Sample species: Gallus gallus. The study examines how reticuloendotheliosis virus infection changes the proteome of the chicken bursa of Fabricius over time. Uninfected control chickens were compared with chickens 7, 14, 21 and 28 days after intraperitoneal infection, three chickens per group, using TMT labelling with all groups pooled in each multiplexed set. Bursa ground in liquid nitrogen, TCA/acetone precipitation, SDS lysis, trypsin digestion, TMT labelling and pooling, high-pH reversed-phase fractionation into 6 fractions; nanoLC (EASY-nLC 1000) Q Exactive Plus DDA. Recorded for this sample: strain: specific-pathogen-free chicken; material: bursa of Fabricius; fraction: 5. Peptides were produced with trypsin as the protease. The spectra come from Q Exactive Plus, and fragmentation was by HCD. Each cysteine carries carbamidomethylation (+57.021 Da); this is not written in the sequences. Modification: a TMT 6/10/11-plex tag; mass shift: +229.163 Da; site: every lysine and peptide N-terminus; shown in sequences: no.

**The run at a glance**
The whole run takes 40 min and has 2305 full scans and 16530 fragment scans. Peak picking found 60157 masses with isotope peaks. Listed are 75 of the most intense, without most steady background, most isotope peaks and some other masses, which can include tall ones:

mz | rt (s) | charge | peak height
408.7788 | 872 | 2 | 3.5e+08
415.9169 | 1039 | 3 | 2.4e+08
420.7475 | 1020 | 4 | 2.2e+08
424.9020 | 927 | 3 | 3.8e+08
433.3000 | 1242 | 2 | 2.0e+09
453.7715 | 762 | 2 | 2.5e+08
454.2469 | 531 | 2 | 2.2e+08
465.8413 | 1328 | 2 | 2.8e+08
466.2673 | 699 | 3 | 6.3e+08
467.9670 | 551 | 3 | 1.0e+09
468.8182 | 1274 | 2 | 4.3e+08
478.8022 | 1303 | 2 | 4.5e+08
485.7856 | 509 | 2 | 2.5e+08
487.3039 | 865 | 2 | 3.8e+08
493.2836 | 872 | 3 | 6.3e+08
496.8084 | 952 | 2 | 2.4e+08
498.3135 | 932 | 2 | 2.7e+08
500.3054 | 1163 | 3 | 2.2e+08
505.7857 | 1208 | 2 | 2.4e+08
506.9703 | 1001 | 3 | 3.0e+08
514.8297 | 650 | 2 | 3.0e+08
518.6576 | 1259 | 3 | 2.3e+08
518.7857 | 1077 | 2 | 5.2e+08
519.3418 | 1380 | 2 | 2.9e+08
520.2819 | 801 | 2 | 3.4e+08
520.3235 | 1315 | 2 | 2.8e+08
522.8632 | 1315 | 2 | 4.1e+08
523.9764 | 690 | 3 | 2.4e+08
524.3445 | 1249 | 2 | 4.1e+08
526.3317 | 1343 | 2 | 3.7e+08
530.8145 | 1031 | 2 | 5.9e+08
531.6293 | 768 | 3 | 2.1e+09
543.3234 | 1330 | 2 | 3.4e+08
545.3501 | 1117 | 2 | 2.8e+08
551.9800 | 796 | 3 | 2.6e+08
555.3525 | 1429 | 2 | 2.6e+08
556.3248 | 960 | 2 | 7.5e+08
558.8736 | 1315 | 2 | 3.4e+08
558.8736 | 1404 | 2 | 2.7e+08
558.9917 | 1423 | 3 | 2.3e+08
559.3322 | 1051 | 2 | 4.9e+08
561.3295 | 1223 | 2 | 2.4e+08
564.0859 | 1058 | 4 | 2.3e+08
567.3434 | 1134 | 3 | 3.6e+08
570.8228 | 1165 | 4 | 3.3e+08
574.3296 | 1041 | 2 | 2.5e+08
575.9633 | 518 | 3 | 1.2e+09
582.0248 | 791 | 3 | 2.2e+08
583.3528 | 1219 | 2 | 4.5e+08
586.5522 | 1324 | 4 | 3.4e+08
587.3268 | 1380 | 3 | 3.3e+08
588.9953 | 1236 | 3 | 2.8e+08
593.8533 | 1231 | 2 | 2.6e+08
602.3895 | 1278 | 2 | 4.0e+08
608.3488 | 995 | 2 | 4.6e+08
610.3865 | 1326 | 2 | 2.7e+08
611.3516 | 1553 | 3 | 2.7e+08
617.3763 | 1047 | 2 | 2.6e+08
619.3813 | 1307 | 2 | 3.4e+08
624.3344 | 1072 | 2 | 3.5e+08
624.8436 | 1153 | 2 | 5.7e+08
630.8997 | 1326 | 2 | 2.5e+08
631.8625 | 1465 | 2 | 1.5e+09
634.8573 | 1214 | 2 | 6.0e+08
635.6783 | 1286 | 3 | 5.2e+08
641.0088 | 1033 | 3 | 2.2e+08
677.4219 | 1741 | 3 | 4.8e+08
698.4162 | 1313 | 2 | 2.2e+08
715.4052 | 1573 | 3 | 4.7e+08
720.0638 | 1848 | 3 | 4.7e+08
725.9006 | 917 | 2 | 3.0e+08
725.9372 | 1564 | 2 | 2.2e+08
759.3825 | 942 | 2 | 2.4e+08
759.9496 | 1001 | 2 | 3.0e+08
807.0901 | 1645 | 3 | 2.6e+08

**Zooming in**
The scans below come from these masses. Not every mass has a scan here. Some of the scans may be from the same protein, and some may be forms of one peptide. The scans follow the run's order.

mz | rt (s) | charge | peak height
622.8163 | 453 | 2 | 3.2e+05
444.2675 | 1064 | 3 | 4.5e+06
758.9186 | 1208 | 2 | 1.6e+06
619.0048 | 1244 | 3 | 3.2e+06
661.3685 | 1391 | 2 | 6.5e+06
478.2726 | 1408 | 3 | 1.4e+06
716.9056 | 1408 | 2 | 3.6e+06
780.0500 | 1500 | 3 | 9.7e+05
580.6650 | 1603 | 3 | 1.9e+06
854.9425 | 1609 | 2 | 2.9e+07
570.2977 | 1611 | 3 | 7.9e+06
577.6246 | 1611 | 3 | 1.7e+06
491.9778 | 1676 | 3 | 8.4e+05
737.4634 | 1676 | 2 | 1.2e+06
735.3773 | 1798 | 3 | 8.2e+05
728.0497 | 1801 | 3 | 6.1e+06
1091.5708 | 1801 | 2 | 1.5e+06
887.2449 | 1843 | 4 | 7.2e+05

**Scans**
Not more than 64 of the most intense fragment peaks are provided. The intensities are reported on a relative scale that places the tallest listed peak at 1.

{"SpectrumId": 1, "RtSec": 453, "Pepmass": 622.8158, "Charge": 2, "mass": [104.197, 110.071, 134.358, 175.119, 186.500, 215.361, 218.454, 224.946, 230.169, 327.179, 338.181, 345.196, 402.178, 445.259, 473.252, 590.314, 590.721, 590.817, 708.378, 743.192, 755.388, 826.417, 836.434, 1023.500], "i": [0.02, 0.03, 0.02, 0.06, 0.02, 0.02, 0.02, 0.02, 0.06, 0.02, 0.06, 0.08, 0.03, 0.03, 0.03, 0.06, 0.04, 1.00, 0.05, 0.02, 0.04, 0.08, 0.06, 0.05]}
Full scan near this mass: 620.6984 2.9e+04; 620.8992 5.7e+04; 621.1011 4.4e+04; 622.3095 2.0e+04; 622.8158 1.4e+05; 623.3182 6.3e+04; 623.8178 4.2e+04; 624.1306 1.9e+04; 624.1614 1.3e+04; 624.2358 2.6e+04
Top candidate: DQPGQAPM(ox)R
Match confidence: 99%
Matched peaks:
precursor-CH4SO²⁺ 590.817
b1 345.196
b6 826.417
whole tag 230.169
y8-CH4SO 836.434
y1 175.119
y7-CH4SO 708.378
b5 755.388
a2 445.259
b2 473.252
y3-NH3 402.178

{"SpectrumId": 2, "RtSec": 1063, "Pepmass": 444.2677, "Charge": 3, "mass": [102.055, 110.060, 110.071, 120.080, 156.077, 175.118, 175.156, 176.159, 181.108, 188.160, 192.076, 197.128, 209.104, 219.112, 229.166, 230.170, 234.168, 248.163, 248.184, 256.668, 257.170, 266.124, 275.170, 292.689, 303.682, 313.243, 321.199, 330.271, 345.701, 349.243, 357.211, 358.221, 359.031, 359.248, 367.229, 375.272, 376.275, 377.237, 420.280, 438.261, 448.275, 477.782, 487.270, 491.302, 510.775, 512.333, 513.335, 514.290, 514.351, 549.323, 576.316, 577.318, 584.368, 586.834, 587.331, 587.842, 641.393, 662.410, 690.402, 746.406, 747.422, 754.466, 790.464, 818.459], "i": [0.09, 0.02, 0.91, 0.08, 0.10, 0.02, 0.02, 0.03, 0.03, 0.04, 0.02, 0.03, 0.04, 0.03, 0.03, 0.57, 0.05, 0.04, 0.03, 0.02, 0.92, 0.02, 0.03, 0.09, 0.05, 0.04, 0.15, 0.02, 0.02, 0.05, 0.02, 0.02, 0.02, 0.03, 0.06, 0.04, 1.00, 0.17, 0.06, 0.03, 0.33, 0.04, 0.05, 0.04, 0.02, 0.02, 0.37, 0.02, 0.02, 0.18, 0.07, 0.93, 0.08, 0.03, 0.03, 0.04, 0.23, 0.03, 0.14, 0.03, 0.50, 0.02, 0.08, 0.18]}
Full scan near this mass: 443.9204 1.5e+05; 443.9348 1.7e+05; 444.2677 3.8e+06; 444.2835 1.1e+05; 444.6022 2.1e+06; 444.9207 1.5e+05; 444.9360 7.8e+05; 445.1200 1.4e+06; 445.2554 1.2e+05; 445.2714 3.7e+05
Top candidate: FAEIGAHK
Match confidence: 99%
Matched peaks:
y1 376.275
b3 577.318
y2²⁺ 257.170
imm H 110.071
whole tag 230.170
b5 747.422
y2 513.335
b2 448.275
y4 641.393
b6 818.459
a3 549.323
b1 377.237
y4²⁺ 321.199
b4 690.402
y3²⁺ 292.689
imm E 102.055
a6 790.464
y3 584.368
imm F 120.080
a2 420.280
a1 349.243
int AH 209.104
y7²⁺ 477.782
precursor-H2O³⁺ 438.261
int AH-CO 181.108
y1-NH3 359.248
a4 662.410
int GAH 266.124

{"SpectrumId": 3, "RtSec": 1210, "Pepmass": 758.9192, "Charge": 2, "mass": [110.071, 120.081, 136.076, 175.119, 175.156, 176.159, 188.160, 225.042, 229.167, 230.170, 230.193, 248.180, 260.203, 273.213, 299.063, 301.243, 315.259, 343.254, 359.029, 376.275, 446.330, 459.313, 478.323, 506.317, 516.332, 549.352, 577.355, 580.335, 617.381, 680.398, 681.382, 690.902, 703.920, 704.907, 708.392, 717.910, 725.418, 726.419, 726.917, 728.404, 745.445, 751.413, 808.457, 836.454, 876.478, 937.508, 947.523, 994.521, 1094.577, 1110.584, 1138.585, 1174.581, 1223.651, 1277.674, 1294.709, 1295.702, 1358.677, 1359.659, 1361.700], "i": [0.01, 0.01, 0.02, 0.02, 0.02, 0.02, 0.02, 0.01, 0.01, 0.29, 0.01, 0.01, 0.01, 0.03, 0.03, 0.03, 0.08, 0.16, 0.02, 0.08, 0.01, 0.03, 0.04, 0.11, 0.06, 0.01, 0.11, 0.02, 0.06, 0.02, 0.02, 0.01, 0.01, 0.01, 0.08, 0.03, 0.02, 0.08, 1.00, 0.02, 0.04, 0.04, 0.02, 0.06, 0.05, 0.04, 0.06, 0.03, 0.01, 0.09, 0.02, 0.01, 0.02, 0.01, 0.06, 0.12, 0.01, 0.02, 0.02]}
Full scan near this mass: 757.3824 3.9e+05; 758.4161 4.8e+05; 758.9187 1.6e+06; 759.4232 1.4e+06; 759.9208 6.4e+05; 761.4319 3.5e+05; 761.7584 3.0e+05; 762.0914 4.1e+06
Top candidate: LYAMQTGM(ox)K
Match confidence: 99%
Matched peaks:
precursor-CH4SO²⁺ 726.917
whole tag 230.170
b1 343.254
b2 506.317
b3 577.355
y8-CH4SO 1110.584
y1 376.275
a1 315.259
b4 708.392
b5 836.454
y4-CH4SO 617.381
y3-CH4SO 516.332
y7-CH4SO 947.523
y6-CH4SO 876.478
a2 478.323
y5-CH4SO 745.445
b6 937.508
b7 994.521
y2-CH4SO 459.313
y3 580.335
imm Y 136.076
y4 681.382
a5 808.457
a4 680.398
y8 1174.581

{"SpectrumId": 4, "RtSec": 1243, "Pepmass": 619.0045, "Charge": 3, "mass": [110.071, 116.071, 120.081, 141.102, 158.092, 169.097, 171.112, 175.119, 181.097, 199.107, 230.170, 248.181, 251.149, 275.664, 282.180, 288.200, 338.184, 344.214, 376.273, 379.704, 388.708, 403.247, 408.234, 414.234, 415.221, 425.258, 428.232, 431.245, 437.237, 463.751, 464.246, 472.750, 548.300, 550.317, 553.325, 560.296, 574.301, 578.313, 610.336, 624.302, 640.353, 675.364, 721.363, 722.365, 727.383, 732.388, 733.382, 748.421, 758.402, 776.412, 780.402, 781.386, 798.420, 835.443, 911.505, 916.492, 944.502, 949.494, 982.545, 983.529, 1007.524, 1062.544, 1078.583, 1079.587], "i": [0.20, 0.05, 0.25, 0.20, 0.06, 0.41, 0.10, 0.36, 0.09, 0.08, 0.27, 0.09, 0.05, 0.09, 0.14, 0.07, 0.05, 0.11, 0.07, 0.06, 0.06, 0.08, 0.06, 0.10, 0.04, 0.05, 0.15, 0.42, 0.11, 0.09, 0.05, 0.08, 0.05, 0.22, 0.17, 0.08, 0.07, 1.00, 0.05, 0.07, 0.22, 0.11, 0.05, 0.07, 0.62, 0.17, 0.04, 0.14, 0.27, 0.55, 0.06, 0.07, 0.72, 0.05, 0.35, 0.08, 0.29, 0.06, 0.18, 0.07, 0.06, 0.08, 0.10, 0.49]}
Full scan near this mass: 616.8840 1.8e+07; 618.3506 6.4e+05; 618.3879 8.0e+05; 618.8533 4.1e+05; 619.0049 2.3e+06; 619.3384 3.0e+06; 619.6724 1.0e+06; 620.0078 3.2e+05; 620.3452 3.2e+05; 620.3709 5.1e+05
Top candidate: NSFPTPALASSGAHLR
Match confidence: 99%
Matched peaks:
b3 578.313
y8 798.420
y7 727.383
b5 776.412
y11 1079.587
b2 431.245
int PA 169.097
y1 175.119
y9 911.505
b7 944.502
b5-H2O 758.402
whole tag 230.170
imm F 120.081
a3 550.317
y6 640.353
imm H 110.071
int PA-CO 141.102
y10 982.545
y5 553.325
a5 748.421
int PAL 282.180
b1 344.214
b4 675.364
int PT-CO 171.112
int PT-H2O 181.097
b3-H2O 560.296
a2 403.247
int PT 199.107
y2 288.200
y8-NH3 781.386
y1-NH3 158.092
y8-H2O 780.402
y3-NH3 408.234
y3 425.258
int HL 251.149

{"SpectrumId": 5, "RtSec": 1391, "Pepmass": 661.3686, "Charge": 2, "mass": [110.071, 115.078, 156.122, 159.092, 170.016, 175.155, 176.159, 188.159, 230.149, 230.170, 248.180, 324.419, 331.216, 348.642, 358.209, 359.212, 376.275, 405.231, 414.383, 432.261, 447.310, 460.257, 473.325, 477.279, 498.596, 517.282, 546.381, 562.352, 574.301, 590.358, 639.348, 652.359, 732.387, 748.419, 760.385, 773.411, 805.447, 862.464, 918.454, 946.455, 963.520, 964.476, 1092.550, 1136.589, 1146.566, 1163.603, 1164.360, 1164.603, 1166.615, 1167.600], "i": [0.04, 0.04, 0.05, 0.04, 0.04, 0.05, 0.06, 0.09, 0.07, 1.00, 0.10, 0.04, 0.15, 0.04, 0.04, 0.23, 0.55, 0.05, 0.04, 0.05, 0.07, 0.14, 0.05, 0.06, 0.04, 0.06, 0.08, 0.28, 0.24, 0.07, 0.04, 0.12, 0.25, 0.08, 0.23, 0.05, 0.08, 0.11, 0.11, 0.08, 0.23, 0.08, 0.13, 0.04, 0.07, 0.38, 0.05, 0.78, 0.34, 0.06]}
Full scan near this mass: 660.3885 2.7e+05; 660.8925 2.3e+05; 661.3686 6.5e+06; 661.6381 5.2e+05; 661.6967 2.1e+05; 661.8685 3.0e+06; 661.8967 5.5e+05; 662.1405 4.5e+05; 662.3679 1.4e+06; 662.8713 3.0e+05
Top candidate: ETGGWWK
Match confidence: 99%
Matched peaks:
whole tag 230.170
y1 376.275
y2 562.352
a5 732.387
b4 574.301
b1 359.212
b5 760.385
y6 963.520
a1 331.216
b2 460.257
precursor-H2O²⁺ 652.359
y5 862.464
b6 946.455
y4 805.447
b3 517.282
a2 432.261
imm W 159.092

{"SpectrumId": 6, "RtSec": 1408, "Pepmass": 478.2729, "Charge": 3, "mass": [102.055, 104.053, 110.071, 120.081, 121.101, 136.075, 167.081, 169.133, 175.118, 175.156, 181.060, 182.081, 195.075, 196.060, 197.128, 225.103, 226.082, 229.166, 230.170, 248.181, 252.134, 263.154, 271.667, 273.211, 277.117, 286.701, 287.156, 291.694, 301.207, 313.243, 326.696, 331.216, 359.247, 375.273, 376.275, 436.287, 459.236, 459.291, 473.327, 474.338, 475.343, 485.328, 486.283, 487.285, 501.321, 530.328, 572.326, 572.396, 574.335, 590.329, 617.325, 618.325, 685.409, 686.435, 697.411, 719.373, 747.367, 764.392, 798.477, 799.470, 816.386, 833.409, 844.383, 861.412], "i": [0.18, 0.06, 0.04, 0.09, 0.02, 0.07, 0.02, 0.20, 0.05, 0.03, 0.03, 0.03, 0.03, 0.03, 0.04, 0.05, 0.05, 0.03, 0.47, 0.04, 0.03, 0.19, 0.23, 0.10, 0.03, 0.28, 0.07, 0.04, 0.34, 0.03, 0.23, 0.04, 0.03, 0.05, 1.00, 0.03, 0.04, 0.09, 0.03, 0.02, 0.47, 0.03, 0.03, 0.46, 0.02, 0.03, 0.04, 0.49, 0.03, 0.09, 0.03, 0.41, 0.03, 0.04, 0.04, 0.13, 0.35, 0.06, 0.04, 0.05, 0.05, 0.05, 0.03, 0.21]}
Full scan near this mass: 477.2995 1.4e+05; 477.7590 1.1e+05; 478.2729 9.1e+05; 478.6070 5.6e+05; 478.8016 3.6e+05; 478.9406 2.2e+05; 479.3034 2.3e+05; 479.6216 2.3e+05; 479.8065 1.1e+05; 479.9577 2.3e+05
Top candidate: AWMENPVK
Match confidence: 99%
Matched peaks:
y1 376.275
y3 572.396
whole tag 230.170
y2 475.343
b2 487.285
b3 618.325
b4 747.367
b1 301.207
y3²⁺ 286.701
b5 861.412
int PV-CO 169.133
imm E 102.055
a4 719.373
a1 273.211
a2 459.291
a3 590.329
imm M 104.053
y4 686.435
int PV 197.128
b5-NH3 844.383
y1-NH3 359.247

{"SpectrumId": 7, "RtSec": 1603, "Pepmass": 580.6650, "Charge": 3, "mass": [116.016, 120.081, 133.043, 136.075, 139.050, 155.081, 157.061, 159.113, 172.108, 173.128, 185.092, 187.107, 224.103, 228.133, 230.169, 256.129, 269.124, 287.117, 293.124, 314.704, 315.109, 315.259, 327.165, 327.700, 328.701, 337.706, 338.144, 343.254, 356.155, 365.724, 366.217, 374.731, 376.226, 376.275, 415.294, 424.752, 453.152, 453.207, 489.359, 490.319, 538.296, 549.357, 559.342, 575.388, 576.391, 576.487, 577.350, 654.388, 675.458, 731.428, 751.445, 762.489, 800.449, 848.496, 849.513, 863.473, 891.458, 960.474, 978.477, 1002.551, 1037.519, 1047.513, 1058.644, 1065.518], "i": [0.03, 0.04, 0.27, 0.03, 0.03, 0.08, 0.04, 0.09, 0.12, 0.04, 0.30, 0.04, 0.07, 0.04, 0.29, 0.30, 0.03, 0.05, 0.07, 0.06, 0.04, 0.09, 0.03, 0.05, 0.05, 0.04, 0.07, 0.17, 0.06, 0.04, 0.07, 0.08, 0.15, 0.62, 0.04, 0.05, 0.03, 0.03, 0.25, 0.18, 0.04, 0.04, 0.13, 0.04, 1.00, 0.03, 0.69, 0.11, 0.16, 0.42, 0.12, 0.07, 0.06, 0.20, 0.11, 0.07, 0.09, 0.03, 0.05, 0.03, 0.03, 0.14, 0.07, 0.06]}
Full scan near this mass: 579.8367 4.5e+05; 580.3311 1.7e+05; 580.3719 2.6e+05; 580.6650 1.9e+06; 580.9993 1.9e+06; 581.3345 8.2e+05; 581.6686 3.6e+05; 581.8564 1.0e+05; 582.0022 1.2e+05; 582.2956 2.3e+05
Top candidate: IFSPGCSSVSIK
Match confidence: 99%
Matched peaks:
y3 576.391
b3 577.350
y1 376.275
b5 731.428
int SP 185.092
whole tag 230.169
imm C(cam) 133.043
y2 489.359
b2 490.319
b1 343.254
y4 675.458
b8-H2O 1047.513
b3-H2O 559.342
y6 849.513
a1 315.259
int SV-CO 159.113
b6 891.458
int PG 155.081
y5 762.489
b8 1065.518
int SV 187.107
imm F 120.081
a3 549.357
int PGC 315.109
a8 1037.519
b7-H2O 960.474

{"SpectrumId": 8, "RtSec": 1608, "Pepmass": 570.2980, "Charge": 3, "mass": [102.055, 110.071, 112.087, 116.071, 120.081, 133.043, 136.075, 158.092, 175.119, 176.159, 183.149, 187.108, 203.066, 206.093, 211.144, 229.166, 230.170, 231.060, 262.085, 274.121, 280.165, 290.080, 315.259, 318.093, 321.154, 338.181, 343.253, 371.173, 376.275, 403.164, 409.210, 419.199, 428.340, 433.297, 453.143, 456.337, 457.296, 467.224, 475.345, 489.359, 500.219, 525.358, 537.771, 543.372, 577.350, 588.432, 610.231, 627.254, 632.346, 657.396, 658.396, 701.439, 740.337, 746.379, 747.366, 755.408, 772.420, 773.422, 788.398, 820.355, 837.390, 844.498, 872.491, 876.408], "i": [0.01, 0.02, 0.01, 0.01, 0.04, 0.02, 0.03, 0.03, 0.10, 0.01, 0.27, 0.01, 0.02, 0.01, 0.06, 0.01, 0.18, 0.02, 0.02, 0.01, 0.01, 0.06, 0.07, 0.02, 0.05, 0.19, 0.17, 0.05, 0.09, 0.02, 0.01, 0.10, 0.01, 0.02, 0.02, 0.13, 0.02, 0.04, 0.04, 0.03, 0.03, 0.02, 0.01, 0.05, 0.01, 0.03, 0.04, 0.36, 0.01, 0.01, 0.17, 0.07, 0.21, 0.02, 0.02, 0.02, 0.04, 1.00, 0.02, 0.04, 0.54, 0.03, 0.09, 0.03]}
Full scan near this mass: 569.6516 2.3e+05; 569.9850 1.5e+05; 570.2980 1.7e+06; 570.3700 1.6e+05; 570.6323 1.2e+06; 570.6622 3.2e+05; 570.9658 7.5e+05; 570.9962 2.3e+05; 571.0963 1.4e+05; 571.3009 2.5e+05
Top candidate: ILSDDVPICEYR
Match confidence: 99%
Matched peaks:
b5 773.422
y6 837.390
y4 627.254
int PI-CO 183.149
y5 740.337
y2 338.181
whole tag 230.170
b1 343.253
b4 658.396
b2 456.337
y6²⁺ 419.199
y1 175.119
b6 872.491
a1 315.259
int PI 211.144
int CE 290.080
b3 543.372
y2-NH3 321.154
int PIC 371.173
y4-NH3 610.231
y3 467.224
imm Y 136.075
int PICE 500.219
a6 844.498
y1-NH3 158.092
int CEY 453.143
int SDD 318.093
imm C(cam) 133.043
int CE-CO 262.085
int ICE 403.164
int SD 203.066
int DD 231.060
b5-H2O 755.408
b3-H2O 525.358
imm E 102.055
imm R-NH3 112.087
int IC 274.121
a2 428.340

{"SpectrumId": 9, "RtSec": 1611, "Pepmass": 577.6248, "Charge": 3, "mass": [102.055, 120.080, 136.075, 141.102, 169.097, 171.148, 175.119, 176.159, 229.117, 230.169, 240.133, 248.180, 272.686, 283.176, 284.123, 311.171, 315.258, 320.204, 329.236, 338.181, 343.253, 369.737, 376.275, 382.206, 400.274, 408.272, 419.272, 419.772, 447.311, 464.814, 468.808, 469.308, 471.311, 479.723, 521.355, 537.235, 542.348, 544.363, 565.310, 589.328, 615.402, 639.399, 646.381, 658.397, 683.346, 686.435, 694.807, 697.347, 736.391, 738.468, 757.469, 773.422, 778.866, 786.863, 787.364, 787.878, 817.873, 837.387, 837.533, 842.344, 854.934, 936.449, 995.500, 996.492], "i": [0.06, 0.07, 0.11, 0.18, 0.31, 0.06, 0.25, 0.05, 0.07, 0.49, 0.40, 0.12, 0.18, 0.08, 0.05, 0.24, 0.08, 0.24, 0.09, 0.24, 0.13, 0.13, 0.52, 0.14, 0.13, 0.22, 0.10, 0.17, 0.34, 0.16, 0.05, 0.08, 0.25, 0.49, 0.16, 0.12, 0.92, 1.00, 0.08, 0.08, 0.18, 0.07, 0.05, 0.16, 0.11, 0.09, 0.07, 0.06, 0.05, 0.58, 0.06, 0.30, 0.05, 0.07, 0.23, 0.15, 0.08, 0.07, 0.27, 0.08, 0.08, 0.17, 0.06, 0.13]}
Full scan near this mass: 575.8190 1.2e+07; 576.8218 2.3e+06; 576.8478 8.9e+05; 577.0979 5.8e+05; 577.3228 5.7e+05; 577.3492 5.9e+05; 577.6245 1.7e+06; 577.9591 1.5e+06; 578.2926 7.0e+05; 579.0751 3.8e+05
Top candidate: ILSDDVPICEYR with a sodium ion in place of a proton (+21.982 Da) (unlocalised)
Match confidence: 35%
Competing matches: none of these - 65%
Matched peaks:
y7²⁺ 479.723
whole tag 230.169
b5 773.422
y1 175.119
y2 338.181
b4 658.397
b1 343.253
y8²⁺ 537.235
imm Y 136.075
a1 315.258
y6-NH3 842.344
y11²⁺ 694.807

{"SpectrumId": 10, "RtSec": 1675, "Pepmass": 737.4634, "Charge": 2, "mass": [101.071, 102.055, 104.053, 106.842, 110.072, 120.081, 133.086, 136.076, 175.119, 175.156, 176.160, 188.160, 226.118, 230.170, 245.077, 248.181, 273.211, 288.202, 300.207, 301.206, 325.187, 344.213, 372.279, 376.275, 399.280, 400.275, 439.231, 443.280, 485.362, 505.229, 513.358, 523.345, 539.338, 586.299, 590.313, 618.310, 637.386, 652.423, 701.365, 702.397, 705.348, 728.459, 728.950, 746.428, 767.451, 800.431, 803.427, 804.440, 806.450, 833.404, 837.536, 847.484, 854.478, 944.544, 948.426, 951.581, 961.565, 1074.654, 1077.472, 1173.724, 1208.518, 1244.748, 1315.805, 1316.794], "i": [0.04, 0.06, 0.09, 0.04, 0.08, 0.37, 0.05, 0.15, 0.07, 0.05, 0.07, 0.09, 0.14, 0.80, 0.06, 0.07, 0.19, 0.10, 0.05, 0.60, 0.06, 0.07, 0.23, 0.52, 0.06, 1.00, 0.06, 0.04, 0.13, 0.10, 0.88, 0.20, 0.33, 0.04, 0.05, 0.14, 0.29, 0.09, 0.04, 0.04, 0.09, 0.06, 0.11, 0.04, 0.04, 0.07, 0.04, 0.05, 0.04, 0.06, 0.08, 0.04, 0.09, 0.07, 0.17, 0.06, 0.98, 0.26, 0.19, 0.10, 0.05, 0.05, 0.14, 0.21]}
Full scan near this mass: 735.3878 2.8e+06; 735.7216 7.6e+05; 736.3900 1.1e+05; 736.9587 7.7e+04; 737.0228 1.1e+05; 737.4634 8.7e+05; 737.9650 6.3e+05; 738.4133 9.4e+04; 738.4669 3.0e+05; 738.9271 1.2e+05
Top candidate: AVLPQVNFK
Match confidence: 99%
Matched peaks:
b2 400.275
y6 961.565
b3 513.358
whole tag 230.170
b1 301.206
y1 376.275
imm F 120.081
y3 637.386
y7 1074.654
a2 372.279
y2 523.345
a1 273.211
int PQ 226.118
a3 485.362
precursor-NH3²⁺ 728.950
y8 1173.724
b6 837.536
y6-NH3 944.544
precursor-H2O²⁺ 728.459
int PQV 325.187
b7 951.581
int PQVN 439.231
y5-NH3 847.484
imm Q 101.071
int PQVNF 586.299

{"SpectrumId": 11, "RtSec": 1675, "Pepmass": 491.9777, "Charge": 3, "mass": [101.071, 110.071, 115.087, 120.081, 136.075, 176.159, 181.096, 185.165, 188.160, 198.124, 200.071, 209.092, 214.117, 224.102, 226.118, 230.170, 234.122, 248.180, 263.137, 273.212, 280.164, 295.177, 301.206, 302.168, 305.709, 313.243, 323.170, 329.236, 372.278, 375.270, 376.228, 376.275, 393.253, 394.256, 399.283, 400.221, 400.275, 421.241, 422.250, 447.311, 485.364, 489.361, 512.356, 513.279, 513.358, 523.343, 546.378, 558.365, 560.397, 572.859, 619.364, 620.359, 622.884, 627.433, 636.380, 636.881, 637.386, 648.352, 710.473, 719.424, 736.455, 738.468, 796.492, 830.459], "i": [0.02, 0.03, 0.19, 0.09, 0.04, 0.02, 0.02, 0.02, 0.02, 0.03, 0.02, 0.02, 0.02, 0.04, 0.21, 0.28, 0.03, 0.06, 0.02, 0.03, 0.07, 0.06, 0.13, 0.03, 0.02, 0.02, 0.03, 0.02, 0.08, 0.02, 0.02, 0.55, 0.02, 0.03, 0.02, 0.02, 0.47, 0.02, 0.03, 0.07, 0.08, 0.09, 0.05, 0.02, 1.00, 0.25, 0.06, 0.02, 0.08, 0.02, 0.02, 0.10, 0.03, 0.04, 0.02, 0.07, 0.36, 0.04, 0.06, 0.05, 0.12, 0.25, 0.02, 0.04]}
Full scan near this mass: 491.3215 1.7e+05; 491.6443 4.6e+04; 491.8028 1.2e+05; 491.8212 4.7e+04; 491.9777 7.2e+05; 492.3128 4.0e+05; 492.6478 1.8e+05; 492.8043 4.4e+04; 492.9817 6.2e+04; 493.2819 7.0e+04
Same neutral mass as scan 10, at another charge and at about the same time. Recurring here: scan 10's b1, b2, b3, y1, y2 and y3.
Top candidate: AVLPQVNFK
Match confidence: 99%
Matched peaks:
b3 513.358
y1 376.275
b2 400.275
y3 637.386
whole tag 230.170
b5 738.468
y2 523.343
int PQ 226.118
b1 301.206
y4 736.455
y3-NH3 620.359
imm F 120.081
a2 372.278
a3 485.364
a5 710.473
y4-NH3 719.424
a1 273.212
int PQ-CO 198.124
imm Q 101.071
int VN 214.117

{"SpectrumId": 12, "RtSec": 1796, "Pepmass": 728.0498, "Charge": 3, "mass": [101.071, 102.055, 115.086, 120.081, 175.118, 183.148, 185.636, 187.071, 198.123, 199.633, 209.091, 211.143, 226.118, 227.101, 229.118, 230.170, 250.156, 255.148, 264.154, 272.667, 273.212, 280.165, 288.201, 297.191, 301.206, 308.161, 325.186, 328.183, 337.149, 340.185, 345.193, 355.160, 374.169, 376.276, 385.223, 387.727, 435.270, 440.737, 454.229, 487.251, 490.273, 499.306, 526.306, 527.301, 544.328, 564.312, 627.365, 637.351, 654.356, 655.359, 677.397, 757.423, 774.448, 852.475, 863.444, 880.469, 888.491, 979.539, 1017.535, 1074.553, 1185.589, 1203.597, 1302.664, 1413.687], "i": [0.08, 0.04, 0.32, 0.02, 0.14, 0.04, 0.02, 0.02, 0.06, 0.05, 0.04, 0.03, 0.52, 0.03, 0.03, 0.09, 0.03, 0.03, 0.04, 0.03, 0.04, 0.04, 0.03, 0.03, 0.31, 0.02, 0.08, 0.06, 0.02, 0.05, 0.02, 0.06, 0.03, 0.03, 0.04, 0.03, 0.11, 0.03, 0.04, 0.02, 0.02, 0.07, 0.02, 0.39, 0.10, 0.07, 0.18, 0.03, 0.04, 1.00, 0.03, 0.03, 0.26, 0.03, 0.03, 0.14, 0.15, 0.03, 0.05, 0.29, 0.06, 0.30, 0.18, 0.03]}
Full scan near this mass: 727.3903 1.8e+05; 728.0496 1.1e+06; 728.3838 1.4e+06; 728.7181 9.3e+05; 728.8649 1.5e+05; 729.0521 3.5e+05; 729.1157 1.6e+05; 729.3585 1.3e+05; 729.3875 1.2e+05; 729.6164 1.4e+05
Top candidate: APEQPQVEGENPLEFLR
Match confidence: 99%
Matched peaks:
b4 655.359
int QP 226.118
b3 527.301
b1 301.206
y10 1203.597
y9 1074.553
y6 774.448
a4 627.365
y11 1302.664
y7 888.491
b6 880.469
y1 175.118
y3 435.270
whole tag 230.170
int PQV 325.186
imm Q 101.071
y4 564.312
a3 499.306
int QP-CO 198.123
y10-H2O 1185.589
int PEQ 355.160
y8 1017.535
int PLE 340.185
a1 273.212
int PQVE 454.229
int PE-H2O 209.091
imm E 102.055
int PL-CO 183.148
y5 677.397
y12-NH3 1413.687
y2 288.201
int VE 229.118
y6²⁺ 387.727
a6 852.475
int PE 227.101
int PL 211.143
b4-H2O 637.351
y6-NH3 757.423
b6-NH3 863.444
b7 979.539
int PLEF 487.251
int EG 187.071
imm F 120.081
int PEQ-H2O 337.149

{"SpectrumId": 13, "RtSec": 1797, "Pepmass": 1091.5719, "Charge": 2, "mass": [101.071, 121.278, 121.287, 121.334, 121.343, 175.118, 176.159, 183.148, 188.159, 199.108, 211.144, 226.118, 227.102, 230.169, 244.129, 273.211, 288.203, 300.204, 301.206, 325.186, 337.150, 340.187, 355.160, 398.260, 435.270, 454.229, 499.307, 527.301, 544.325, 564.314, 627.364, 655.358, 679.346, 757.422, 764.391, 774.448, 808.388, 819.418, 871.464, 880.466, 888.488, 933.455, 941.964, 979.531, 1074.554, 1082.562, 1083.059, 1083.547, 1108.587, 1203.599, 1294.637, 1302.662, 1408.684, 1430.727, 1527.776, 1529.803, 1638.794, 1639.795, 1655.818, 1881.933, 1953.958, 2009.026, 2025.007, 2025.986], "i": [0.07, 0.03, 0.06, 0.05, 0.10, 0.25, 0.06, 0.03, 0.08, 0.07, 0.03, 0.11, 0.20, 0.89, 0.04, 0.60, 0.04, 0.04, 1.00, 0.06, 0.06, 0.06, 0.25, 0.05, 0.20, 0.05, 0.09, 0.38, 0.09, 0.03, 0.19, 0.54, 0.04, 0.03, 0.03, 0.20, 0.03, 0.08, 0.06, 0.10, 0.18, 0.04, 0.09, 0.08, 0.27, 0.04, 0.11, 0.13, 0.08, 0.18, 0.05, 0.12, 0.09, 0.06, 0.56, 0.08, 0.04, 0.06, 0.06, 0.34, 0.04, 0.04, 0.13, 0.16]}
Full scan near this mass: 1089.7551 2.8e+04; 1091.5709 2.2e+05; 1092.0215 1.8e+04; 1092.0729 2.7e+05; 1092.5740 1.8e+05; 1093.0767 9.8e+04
Same neutral mass as scan 12, in a different charge state and at about the same time. Recurring here: that scan's y2, y3, y4, y6, y7, y9, y10 and y11.
Top candidate: APEQPQVEGENPLEFLR
Match confidence: 99%
Matched peaks:
b1 301.206
whole tag 230.169
a1 273.211
y13 1527.776
b4 655.358
b3 527.301
y16 1881.933
y9 1074.554
y1 175.118
int PEQ 355.160
y3 435.270
y6 774.448
int PE 227.102
a4 627.364
y7 888.488
y10 1203.599
y11 1302.662
precursor-NH3²⁺ 1083.059
int QP 226.118
b6 880.466
b11 1408.684
a3 499.307
b8 1108.587
b7 979.531
y14-H2O²⁺ 819.418
int PE-CO 199.108
imm Q 101.071
int PQV 325.186
int PLE 340.187
y12 1430.727
y7-NH3 871.464
y14-NH3 M+1 1639.795
y14 1655.818
int PEQ-H2O 337.150
int PQVE 454.229
b10 1294.637
b2 398.260
y2 288.203
y14-NH3 1638.794
precursor-H2O²⁺ 1082.562
y4 564.314
int PL 211.144
int PL-CO 183.148
y13²⁺ 764.391
y6-NH3 757.422

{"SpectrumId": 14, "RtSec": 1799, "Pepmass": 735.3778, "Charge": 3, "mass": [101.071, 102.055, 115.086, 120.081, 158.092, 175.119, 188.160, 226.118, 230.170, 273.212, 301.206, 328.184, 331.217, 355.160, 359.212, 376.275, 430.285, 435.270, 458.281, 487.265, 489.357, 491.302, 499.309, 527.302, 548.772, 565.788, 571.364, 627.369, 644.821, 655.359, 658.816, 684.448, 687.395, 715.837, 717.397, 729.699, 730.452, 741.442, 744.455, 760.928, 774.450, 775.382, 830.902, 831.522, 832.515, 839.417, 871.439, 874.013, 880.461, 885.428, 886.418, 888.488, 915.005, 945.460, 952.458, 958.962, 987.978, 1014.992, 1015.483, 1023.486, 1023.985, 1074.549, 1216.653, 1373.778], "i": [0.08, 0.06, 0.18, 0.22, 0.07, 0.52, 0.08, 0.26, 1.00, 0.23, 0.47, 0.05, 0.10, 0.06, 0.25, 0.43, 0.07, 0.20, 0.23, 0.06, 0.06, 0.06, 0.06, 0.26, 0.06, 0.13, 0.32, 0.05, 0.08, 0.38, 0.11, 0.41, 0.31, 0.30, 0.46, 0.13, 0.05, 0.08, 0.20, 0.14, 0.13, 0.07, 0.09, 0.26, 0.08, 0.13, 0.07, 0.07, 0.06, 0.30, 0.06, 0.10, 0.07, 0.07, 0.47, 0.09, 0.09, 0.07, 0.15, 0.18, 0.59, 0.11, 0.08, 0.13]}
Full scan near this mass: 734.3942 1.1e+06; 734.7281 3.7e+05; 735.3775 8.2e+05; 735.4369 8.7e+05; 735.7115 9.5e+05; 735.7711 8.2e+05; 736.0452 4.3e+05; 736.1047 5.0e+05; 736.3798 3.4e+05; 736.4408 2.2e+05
Relative to scan 13, the neutral mass is about 21.98 Da heavier. Recurring here: that scan's b1, b3, b4, y1, y3, y6, y7 and y9. Shifted by that mass, divided by the ion's charge: scan 13's y13²⁺ to 775.382.
Top candidate: APEQPQVEGENPLEFLR plus a sodium ion in place of a proton (+21.982 Da), site not determined
Match confidence: 90%
Matched peaks:
whole tag 230.170
y1 175.119
b1 301.206
y16²⁺ 952.458
b4 655.359
b3 527.302
a1 273.212
imm F 120.081
y3 435.270
y14²⁺ 839.417
precursor-NH3³⁺ 729.699
y6 774.450
y9 1074.549
y7 888.488
y14-NH3²⁺ 830.902
imm Q 101.071
y13²⁺ 775.382
y1-NH3 158.092
imm E 102.055
int PEQ 355.160
a3 499.309

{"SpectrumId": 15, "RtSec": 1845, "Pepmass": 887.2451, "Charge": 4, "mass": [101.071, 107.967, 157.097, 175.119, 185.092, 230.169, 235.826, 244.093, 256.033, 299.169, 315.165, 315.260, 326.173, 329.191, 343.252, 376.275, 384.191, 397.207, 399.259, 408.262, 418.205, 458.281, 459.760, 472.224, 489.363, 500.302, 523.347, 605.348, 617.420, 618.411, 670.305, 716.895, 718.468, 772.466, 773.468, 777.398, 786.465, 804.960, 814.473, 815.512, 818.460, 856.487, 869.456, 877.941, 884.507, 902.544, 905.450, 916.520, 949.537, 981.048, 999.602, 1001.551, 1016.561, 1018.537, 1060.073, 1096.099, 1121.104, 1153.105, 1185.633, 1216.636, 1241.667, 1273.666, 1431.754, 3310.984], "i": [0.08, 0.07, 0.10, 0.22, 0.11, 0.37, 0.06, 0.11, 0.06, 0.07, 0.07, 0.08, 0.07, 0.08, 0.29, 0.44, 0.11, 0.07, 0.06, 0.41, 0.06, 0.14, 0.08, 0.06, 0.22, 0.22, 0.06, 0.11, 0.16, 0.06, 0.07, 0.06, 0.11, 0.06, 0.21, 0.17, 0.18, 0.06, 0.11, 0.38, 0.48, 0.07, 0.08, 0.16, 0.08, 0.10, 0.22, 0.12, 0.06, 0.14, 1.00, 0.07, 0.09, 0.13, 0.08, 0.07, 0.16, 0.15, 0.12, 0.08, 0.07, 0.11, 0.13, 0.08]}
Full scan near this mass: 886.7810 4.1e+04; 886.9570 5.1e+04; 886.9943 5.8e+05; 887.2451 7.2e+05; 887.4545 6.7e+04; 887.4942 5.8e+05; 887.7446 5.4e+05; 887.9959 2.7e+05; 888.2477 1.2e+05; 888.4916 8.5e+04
Top candidate: EVFGDQLLM(ox)KPVEASADQLPSPTQLK at M+1
Match confidence: 99%
Matched peaks:
y7 999.602
b10²⁺ 818.460
y1 376.275
y5²⁺ 408.262
y5 815.512
whole tag 230.169
y2 489.363
y7²⁺ 500.302
b6 905.450
b5 777.398
y3 617.420
b17²⁺ 1153.105
b13²⁺ 981.048
b2 458.281
b7 1018.537
b12²⁺ 916.520
b19²⁺ 1273.666
int DQ 244.093
int PS 185.092
y4 718.468
b3 605.348
y6 902.544
int PS-CO 157.097
b14²⁺ 1016.561
imm Q 101.071
b15²⁺ 1060.073
int PVEA 397.207
int PVE 326.173
y5-H2O²⁺ 399.259

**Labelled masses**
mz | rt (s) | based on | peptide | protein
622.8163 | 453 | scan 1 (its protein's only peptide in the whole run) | DQPGQAPM(ox)R | RALGAPA1 (rests on one peptide)
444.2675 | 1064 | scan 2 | FAEIGAHK | PLCG2
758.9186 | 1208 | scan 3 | LYAMQTGM(ox)K | VTA1
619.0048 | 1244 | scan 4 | NSFPTPALASSGAHLR | PARP4
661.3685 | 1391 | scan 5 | ETGGWWK | PLCG2
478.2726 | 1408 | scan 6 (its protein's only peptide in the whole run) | AWMENPVK | NMRK2 (rests on one peptide)
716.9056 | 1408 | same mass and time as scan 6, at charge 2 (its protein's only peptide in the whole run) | AWMENPVK | NMRK2 (rests on one peptide)
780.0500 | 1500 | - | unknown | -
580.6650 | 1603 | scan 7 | IFSPGCSSVSIK | PARP4
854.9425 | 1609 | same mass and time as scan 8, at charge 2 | ILSDDVPICEYR | RAD23A
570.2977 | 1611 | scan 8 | ILSDDVPICEYR | RAD23A
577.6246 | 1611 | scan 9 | ILSDDVPICEYR and a sodium ion in place of a proton (+21.982 Da), position not fixed by the fragments (only a guess) | RAD23A, if the peptide is right
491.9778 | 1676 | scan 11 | AVLPQVNFK | PLCG2
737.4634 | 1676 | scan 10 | AVLPQVNFK | PLCG2
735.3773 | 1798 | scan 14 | APEQPQVEGENPLEFLR with a sodium ion in place of a proton (+21.982 Da); the site is not settled | RAD23A
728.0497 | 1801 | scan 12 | APEQPQVEGENPLEFLR | RAD23A
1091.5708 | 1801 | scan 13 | APEQPQVEGENPLEFLR | RAD23A
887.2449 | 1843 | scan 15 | EVFGDQLLM(ox)KPVEASADQLPSPTQLK at M+1 | PLCG2

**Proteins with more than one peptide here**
- Scans 2, 5, 10, 11 and 15: 4 peptides of 1-phosphatidylinositol 4,5-bisphosphate phosphodiesterase gamma (PLCG2, A0A8V0XNI4). These scans cover residues 221-229, 240-247, 476-501 and 855-861 of its 1318 residues.
- Scans 4 and 7: 2 peptides of Poly [ADP-ribose] polymerase (PARP4, A0A8V0XGA9). These scans cover residues 1063-1074 and 1344-1359 of its 1614 residues.
- Scans 8, 12, 13 and 14: 2 peptides of UV excision repair protein RAD23 (RAD23A, A0A8V0XK64). These scans cover residues 54-65 and 219-235 of its 359 residues. Scan 9 may belong here too.